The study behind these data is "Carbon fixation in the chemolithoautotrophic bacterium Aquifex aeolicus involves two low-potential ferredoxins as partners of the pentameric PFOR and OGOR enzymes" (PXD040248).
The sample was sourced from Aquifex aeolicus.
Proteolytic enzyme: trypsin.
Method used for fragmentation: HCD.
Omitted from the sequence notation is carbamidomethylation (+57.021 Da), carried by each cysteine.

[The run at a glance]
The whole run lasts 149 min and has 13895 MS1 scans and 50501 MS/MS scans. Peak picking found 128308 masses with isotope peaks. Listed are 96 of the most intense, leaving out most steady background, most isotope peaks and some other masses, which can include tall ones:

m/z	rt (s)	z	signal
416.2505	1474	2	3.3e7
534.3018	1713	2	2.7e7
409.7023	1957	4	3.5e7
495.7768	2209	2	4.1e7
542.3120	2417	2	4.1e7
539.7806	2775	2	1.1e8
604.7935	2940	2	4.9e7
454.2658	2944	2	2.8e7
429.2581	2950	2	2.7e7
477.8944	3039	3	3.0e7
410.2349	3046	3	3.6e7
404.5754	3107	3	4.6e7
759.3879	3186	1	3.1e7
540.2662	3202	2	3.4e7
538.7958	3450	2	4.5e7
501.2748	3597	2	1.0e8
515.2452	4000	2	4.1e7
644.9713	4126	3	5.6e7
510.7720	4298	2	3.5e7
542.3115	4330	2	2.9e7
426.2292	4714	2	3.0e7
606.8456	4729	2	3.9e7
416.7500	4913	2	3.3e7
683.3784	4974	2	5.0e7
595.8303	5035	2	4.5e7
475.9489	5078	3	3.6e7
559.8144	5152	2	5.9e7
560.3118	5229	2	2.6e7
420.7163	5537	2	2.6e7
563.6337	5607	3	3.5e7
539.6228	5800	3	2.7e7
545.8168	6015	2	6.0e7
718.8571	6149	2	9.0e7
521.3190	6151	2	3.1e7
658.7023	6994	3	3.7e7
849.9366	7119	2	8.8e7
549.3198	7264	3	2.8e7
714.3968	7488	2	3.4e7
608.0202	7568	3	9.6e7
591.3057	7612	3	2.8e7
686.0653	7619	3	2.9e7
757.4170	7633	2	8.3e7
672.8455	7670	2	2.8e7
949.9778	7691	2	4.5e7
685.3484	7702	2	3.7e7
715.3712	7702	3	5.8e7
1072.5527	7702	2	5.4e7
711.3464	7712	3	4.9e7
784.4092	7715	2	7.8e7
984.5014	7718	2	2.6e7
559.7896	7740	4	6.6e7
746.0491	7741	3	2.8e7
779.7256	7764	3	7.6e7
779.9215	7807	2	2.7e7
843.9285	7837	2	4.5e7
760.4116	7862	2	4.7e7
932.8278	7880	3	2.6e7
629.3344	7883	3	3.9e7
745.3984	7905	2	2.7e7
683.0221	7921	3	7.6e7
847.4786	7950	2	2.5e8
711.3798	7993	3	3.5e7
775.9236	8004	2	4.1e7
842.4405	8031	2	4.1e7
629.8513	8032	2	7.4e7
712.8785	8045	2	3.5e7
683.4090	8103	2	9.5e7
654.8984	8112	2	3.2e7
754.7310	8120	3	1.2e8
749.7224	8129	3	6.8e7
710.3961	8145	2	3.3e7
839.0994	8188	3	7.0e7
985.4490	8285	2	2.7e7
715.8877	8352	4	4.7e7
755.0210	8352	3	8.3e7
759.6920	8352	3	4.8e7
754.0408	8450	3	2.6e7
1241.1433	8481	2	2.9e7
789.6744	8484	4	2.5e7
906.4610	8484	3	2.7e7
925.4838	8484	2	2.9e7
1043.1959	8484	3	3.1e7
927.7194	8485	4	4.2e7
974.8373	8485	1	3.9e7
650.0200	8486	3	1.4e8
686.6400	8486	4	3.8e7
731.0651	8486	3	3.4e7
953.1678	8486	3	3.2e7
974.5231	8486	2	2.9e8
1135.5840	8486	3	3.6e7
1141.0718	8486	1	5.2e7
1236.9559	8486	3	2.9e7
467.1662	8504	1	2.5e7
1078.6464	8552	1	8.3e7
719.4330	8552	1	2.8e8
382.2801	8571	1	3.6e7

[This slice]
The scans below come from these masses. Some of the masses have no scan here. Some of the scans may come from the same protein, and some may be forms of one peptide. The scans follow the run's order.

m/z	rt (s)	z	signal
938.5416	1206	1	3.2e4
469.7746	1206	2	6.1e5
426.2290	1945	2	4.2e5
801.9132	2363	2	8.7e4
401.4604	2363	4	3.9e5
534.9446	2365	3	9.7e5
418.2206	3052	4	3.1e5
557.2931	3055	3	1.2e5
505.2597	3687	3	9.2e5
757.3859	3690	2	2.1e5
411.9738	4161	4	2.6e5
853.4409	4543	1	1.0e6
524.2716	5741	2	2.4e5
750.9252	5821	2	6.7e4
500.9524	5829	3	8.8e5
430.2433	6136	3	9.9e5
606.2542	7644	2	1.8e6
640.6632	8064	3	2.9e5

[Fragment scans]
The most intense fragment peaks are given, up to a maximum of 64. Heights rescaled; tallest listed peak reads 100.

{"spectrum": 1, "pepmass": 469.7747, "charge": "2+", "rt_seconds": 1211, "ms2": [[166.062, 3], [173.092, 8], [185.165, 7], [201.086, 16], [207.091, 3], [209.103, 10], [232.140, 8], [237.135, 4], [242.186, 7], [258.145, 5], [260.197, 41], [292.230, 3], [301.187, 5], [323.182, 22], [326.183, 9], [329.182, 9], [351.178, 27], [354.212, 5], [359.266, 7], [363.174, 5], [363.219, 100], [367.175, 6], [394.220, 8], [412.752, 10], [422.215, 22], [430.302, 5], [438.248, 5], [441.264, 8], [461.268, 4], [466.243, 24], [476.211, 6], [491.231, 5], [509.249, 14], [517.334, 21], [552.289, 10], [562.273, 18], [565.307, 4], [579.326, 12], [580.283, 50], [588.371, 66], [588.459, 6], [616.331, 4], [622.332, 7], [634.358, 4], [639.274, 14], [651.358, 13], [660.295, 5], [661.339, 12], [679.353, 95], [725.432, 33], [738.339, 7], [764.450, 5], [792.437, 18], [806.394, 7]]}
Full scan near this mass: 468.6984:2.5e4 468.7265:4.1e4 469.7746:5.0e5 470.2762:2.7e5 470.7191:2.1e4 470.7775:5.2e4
Top candidate: GGVHASAVLK (secure)
Source protein: (R)-citramalate synthase (cimA, O66682)
Peaks accounted for:
mz,ion
363.219,y(7)^2+
679.353,b(8)
588.371,y(6)
580.283,b(7)
260.197,y(2)
725.432,y(7)
351.178,b(4)
323.182,a(4)
422.215,b(5)
517.334,y(5)
792.437,b(9)
562.273,b(7)-H2O
509.249,b(6)
651.358,a(8)
661.339,b(8)-H2O
412.752,y(8)^2+
209.103,HA internal
552.289,a(7)
329.182,ASAV internal
441.264,y(9)^2+
394.220,a(5)
242.186,y(2)-H2O
359.266,y(3)
367.175,HASA internal
258.145,SAV internal
354.212,y(7)-H2O^2+
430.302,y(4)
237.135,VH internal

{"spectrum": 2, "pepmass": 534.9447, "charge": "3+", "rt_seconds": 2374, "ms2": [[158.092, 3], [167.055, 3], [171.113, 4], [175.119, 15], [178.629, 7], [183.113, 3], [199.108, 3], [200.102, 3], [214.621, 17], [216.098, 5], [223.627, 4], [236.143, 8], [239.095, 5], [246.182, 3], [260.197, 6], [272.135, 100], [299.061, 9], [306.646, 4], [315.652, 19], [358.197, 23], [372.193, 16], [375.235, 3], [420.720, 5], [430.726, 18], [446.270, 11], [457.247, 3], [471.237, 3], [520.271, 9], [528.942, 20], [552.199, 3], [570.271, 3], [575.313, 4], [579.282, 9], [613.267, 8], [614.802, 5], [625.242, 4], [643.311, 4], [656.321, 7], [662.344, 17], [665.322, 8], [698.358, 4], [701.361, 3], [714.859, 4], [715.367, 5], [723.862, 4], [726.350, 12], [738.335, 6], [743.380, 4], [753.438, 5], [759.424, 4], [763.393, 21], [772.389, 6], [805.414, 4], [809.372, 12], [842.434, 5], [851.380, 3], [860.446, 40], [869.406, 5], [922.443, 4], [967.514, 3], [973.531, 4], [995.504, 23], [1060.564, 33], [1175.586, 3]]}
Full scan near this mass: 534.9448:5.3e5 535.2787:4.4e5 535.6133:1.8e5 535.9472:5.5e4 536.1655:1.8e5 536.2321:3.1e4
Top candidate: RRDDSLPTSEATVR (secure)
Source protein: (R)-citramalate synthase (cimA, O66682)
Peaks accounted for:
mz,ion
272.135,b(4)^2+
860.446,y(8)
1060.564,y(10)
763.393,y(7)
528.942,parent-H2O^3+
315.652,b(5)^2+
430.726,y(8)^2+
662.344,y(6)
214.621,b(3)^2+
372.193,b(6)^2+
175.119,y(1)
726.350,b(6)-NH3
446.270,y(4)
579.282,b(10)^2+
665.322,b(12)^2+
613.267,b(5)-NH3
656.321,b(12)-H2O^2+
715.367,b(13)^2+ isotope
614.802,b(11)^2+
842.434,y(8)-H2O
420.720,b(7)^2+
306.646,b(5)-H2O^2+
575.313,y(5)
973.531,y(9)
714.859,b(13)^2+
743.380,b(6)
723.862,y(13)^2+
171.113,PT-CO internal
1175.586,y(11)
199.108,PT internal
158.092,y(1)-NH3
375.235,y(3)
570.271,b(10)-H2O^2+

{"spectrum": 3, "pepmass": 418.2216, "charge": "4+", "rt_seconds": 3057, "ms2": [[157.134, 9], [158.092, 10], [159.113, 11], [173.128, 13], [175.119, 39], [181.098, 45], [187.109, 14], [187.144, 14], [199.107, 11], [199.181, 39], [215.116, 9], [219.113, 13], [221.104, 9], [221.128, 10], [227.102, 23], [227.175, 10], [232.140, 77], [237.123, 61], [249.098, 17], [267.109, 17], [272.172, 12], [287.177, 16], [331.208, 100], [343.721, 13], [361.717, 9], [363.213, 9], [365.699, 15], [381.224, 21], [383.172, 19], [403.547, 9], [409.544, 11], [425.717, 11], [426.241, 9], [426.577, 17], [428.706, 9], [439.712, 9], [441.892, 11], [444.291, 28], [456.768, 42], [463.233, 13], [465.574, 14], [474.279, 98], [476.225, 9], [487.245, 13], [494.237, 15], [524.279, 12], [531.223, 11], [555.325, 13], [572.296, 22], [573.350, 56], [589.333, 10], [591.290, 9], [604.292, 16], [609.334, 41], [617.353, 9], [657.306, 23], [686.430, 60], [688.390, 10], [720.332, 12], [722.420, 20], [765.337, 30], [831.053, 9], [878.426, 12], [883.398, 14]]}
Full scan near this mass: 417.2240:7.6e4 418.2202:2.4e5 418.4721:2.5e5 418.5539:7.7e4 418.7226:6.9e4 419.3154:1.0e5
Top candidate: TYEHINPELVGNKR (secure)
Source protein: (R)-citramalate synthase (cimA, O66682)
Peaks accounted for:
mz,ion
474.279,y(4)
237.123,a(2)
686.430,y(6)
573.350,y(5)
456.768,y(8)^2+
175.119,y(1)
287.177,y(5)^2+
494.237,EHIN internal
343.721,y(6)^2+
531.223,b(4)
158.092,y(1)-NH3
426.241,y(11)^3+

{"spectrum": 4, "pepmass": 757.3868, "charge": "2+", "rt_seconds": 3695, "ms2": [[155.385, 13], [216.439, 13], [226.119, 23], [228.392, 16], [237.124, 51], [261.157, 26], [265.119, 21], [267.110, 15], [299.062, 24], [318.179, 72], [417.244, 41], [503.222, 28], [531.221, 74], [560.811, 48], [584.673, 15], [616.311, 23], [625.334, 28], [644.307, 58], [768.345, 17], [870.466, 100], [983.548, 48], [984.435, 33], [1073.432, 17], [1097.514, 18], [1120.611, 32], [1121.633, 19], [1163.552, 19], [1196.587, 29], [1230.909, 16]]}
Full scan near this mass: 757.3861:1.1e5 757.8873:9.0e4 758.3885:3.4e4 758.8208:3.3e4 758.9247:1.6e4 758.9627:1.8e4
Relative to scan 3, this peptide measures about 156.10 Da lighter. Shared peaks include scan 3's b(4). Moved by the same mass: that scan's y(4) to 318.179 (y(3) here), y(5) to 417.244 (y(4) here).
Top candidate: TYEHINPELVGNK (secure)
Source protein: (R)-citramalate synthase (cimA, O66682)
Peaks accounted for:
mz,ion
870.466,y(8)
531.221,b(4)
318.179,y(3)
644.307,b(5)
237.124,a(2)
560.811,y(10)^2+
983.548,y(9)
417.244,y(4)
984.435,b(8)
1120.611,y(10)
1196.587,b(10)
503.222,a(4)
625.334,y(11)^2+
261.157,y(2)
616.311,a(5)
265.119,b(2)
1097.514,b(9)
267.110,EH internal

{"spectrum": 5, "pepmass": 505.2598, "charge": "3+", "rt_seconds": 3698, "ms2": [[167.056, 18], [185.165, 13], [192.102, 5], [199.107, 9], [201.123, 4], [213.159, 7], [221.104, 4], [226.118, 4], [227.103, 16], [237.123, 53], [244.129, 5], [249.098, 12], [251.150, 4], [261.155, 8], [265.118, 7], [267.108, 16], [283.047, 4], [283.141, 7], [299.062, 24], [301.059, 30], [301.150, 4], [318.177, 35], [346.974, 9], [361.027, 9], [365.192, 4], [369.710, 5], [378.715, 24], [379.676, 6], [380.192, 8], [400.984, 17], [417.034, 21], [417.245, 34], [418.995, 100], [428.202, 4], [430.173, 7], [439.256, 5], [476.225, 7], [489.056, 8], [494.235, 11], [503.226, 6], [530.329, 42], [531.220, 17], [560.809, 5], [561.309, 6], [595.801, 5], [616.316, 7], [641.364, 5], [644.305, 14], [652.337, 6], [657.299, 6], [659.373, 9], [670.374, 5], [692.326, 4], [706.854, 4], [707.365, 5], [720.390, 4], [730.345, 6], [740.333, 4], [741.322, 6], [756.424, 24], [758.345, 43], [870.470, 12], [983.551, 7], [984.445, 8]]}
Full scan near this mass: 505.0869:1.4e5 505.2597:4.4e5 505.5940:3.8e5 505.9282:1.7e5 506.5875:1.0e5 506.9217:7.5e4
The same neutral mass as scan 4, in a different charge state and at about the same time. Recurring here: that scan's b(5), b(8), y(2), y(3), y(4), y(8), y(9) and y(10)^2+.
Top candidate: TYEHINPELVGNK (secure)
Source protein: (R)-citramalate synthase (cimA, O66682)
Peaks accounted for:
mz,ion
237.123,a(2)
758.345,b(6)
530.329,y(5)
318.177,y(3)
417.245,y(4)
756.424,y(7)
378.715,y(7)^2+
531.220,b(4)
267.108,EH internal
227.103,PE internal
644.305,b(5)
185.165,LV-CO internal
870.470,y(8)
249.098,EH-H2O internal
494.235,EHIN internal
199.107,PE-CO internal
659.373,y(6)
261.155,y(2)
984.445,b(8)
380.192,EHI internal
265.118,b(2)
430.173,YEH internal
983.551,y(9)
213.159,LV internal
503.226,a(4)
379.676,b(6)^2+
741.322,b(6)-NH3
561.309,y(10)^2+ isotope
641.364,y(6)-H2O
560.809,y(10)^2+
439.256,PELV internal
369.710,y(7)-H2O^2+
244.129,y(2)-NH3
251.150,HI internal
365.192,HIN internal
740.333,b(6)-H2O
428.202,b(7)^2+
301.150,y(3)-NH3

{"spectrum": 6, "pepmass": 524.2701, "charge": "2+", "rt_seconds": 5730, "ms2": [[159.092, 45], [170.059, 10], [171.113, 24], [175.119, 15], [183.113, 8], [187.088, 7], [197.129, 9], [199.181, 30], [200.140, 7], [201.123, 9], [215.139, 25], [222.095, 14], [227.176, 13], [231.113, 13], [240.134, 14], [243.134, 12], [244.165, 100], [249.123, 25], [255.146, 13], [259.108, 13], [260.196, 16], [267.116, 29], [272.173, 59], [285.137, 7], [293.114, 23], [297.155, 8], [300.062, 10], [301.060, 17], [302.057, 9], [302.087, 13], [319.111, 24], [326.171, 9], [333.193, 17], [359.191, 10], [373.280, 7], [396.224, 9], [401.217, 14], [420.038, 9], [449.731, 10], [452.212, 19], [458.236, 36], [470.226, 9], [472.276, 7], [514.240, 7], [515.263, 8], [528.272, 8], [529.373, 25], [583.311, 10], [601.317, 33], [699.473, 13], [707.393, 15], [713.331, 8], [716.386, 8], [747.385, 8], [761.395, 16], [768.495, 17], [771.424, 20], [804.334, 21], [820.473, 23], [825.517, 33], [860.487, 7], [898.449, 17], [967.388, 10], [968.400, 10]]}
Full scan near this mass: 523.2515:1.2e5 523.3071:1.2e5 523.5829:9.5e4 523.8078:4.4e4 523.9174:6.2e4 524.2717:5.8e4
Top candidate: EFGIEIDPK (secure)
Source protein: (R)-citramalate synthase (cimA, O66682)
Peaks accounted for:
mz,ion
244.165,y(2)
601.317,y(5)
249.123,a(2)
771.424,y(7)
259.108,b(2)-H2O
583.311,y(5)-H2O
359.191,y(3)
326.171,IDP internal
515.263,parent-H2O^2+
472.276,y(4)

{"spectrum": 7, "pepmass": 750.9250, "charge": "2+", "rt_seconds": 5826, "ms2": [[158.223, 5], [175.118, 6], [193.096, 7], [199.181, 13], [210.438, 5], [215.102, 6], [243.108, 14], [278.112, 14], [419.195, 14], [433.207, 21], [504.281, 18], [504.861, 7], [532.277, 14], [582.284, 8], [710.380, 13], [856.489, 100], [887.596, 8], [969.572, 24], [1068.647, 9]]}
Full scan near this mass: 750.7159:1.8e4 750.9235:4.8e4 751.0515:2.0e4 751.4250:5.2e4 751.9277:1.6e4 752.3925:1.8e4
Top candidate: LGFDVIPQENLKK (probable)
Source protein: (R)-citramalate synthase (cimA, O66682)
Peaks accounted for:
mz,ion
856.489,y(7)
969.572,y(8)
433.207,b(4)
504.281,a(5)
532.277,b(5)
419.195,GFDV internal
710.380,PQENLK internal
1068.647,y(9)
215.102,DV internal

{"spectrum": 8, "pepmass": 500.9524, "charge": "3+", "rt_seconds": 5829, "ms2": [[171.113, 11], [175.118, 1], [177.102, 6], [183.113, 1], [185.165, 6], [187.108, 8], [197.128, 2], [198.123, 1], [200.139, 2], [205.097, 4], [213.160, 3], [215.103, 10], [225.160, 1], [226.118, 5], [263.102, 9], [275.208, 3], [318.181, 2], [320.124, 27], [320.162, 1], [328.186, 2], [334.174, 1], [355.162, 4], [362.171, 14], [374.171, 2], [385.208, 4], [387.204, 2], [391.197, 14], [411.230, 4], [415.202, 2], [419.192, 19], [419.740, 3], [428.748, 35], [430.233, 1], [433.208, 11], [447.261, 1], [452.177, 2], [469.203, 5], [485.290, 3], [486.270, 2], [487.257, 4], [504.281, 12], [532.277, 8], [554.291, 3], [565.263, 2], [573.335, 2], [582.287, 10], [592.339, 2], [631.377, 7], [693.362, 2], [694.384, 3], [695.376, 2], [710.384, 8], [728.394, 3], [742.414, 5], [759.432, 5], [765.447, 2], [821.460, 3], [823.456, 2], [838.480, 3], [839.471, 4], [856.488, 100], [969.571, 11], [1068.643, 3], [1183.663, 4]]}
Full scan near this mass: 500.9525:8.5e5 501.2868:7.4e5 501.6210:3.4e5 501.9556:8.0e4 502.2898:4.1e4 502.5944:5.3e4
The same neutral mass as scan 7, in a different charge state and at about the same time. The peaks in common include that scan's b(4), b(5), y(7), y(8) and y(9).
Top candidate: LGFDVIPQENLKK (secure)
Source protein: (R)-citramalate synthase (cimA, O66682)
Peaks accounted for:
mz,ion
856.488,y(7)
428.748,y(7)^2+
320.124,GFD internal
419.192,GFDV internal
362.171,FDV internal
504.281,a(5)
433.208,b(4)
171.113,b(2)
969.571,y(8)
582.287,PQENL internal
215.103,DV internal
263.102,FD internal
187.108,DV-CO internal
532.277,b(5)
710.384,PQENLK internal
631.377,y(5)
177.102,GF-CO internal
185.165,VI-CO internal
759.432,y(6)
742.414,b(7)
469.203,PQEN internal
226.118,PQ internal
205.097,GF internal
355.162,PQE internal
1183.663,y(10)
838.480,y(7)-H2O
213.160,VI internal
694.384,y(12)^2+
485.290,y(8)^2+
275.208,y(2)
1068.643,y(9)
419.740,y(7)-H2O^2+
592.339,y(10)^2+
318.181,b(3)
328.186,DVI internal
415.202,b(4)-H2O
198.123,PQ-CO internal

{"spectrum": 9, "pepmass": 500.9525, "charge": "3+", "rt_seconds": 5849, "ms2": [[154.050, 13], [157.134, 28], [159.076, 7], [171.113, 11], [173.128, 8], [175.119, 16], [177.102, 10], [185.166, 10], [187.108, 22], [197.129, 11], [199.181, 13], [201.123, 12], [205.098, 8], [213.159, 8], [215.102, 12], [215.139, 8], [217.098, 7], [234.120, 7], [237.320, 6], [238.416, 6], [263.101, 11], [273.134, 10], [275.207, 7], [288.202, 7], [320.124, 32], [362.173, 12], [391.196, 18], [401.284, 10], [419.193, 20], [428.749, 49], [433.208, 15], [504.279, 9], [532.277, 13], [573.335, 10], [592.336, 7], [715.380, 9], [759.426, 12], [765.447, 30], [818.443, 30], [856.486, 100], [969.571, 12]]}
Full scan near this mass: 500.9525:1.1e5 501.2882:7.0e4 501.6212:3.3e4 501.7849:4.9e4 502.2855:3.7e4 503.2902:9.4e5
The same neutral mass as scan 7, at another charge and at about the same time. Shared peaks include that scan's b(4), b(5), y(7) and y(8).
Top candidate: LGFDVIPQENLKK (secure)
Source protein: (R)-citramalate synthase (cimA, O66682)
Peaks accounted for:
mz,ion
856.486,y(7)
428.749,y(7)^2+
320.124,GFD internal
419.193,GFDV internal
433.208,b(4)
532.277,b(5)
362.173,FDV internal
759.426,y(6)
969.571,y(8)
171.113,b(2)
504.279,a(5)
592.336,y(10)^2+
275.207,y(2)

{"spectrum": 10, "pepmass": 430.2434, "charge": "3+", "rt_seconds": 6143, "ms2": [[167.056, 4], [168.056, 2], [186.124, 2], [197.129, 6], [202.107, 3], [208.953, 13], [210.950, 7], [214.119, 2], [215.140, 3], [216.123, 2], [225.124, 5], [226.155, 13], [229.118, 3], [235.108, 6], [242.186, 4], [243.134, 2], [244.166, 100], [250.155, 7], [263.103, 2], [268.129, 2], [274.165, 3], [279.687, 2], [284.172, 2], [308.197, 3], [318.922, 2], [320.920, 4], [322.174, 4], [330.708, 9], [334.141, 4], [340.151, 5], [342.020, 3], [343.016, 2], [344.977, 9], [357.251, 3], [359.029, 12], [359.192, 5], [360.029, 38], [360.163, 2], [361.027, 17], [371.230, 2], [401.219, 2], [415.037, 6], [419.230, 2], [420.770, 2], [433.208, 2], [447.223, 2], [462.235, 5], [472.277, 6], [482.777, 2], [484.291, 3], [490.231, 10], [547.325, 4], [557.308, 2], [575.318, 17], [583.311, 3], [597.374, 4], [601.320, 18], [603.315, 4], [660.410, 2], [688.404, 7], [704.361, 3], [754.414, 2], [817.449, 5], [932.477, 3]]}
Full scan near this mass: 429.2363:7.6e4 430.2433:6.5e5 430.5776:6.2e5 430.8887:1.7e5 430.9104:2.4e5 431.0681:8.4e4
Relative to scan 6, the neutral mass is about 241.18 Da heavier. Recurring here: that scan's y(2), y(3), y(4) and y(5).
Top candidate: LKEFGIEIDPK (secure)
Source protein: (R)-citramalate synthase (cimA, O66682)
Peaks accounted for:
mz,ion
244.166,y(2)
601.320,y(5)
575.318,b(5)
226.155,y(2)-H2O
688.404,b(6)
472.277,y(4)
817.449,b(7)
462.235,KEFG internal
359.192,y(3)
242.186,b(2)
547.325,a(5)
334.141,EFG internal
583.311,y(5)-H2O
371.230,b(3)
447.223,EFGI internal
557.308,b(5)-H2O
660.410,a(6)

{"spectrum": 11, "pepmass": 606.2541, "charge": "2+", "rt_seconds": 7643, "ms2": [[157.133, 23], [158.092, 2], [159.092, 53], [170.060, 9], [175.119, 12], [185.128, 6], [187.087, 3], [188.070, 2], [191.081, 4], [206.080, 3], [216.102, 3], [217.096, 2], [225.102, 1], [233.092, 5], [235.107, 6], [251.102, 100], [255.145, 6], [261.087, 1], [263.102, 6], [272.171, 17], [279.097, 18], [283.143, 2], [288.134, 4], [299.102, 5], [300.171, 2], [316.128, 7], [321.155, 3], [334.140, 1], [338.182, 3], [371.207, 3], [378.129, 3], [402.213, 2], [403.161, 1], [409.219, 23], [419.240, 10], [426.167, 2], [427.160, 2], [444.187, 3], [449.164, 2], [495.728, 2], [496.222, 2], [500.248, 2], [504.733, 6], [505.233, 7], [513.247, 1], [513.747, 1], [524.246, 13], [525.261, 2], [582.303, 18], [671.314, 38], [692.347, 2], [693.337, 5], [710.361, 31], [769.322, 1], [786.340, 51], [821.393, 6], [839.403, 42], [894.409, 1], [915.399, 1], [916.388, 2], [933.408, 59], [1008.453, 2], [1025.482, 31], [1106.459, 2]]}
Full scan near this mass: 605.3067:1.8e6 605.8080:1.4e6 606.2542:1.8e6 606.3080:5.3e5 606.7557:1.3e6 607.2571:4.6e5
Top candidate: DYFDFDAYR (secure)
Source protein: (R)-citramalate synthase (cimA, O66682)
Peaks accounted for:
mz,ion
251.102,a(2)
933.408,y(7)
786.340,y(6)
671.314,y(5)
409.219,y(3)
279.097,b(2)
524.246,y(4)
175.119,y(1)
263.102,FD internal
235.107,AY internal
338.182,y(2)
321.155,y(2)-NH3
378.129,DFD internal
916.388,y(7)-NH3
449.164,DFDA internal
158.092,y(1)-NH3
426.167,b(3)
261.087,b(2)-H2O
915.399,y(7)-H2O
334.140,FDA internal
Likely also present: ALWEQYFPR, 2+, precursor 605.31. Ions: b(2) 185.128, y(2) 272.171, b(3) 371.207, y(3) 419.240, b(4) 500.248, y(4) 582.303, y(5) 710.361, y(6) 839.403, y(7) 1025.482

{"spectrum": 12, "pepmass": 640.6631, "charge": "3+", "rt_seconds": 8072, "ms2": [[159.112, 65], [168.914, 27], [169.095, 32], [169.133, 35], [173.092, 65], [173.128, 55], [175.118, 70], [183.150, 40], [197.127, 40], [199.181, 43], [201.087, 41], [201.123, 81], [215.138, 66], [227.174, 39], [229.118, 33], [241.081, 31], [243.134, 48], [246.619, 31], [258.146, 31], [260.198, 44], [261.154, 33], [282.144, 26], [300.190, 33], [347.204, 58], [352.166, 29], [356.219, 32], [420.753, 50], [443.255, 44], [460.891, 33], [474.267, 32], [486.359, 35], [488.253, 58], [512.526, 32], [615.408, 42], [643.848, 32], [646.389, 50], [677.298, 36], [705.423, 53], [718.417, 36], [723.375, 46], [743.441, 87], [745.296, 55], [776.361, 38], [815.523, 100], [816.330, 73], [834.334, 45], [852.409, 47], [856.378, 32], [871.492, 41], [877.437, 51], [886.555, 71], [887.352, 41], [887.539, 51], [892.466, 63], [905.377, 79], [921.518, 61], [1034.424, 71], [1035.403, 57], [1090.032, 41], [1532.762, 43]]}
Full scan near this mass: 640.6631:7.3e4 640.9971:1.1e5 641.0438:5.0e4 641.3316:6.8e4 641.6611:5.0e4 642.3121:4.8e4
Top candidate: EGYHFEAAEASLELLIK (probable)
Source protein: (R)-citramalate synthase (cimA, O66682)
Peaks accounted for:
mz,ion
815.523,y(7)
905.377,b(8)
816.330,b(7)-H2O
886.555,y(8)
1034.424,b(9)
745.296,b(6)-H2O
834.334,b(7)
260.198,y(2)
615.408,y(5)
887.352,b(8)-H2O
486.359,y(4)
356.219,LEL internal

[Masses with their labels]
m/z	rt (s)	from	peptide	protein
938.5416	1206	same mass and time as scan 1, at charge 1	GGVHASAVLK	cimA
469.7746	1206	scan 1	GGVHASAVLK	cimA
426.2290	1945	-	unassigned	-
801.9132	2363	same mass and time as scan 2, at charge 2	RRDDSLPTSEATVR	cimA
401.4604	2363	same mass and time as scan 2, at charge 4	RRDDSLPTSEATVR	cimA
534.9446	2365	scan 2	RRDDSLPTSEATVR	cimA
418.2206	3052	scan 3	TYEHINPELVGNKR	cimA
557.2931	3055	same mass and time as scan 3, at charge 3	TYEHINPELVGNKR	cimA
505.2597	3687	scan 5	TYEHINPELVGNK	cimA
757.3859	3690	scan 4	TYEHINPELVGNK	cimA
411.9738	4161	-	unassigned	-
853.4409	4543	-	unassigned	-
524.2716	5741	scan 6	EFGIEIDPK	cimA
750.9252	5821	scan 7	LGFDVIPQENLKK	cimA
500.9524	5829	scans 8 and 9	LGFDVIPQENLKK	cimA
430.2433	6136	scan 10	LKEFGIEIDPK	cimA
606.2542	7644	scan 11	DYFDFDAYR	cimA
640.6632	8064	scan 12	EGYHFEAAEASLELLIK	cimA

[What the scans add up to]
- Scans 1, 2, 3, 4, 5, 6, 7, 8, 9, 10, 11 and 12: 9 peptides of (R)-citramalate synthase (cimA, O66682). These scans cover residues 257-269, 301-310, 314-327, 344-354, 371-387, 395-403 and 409-422 of its 528 residues.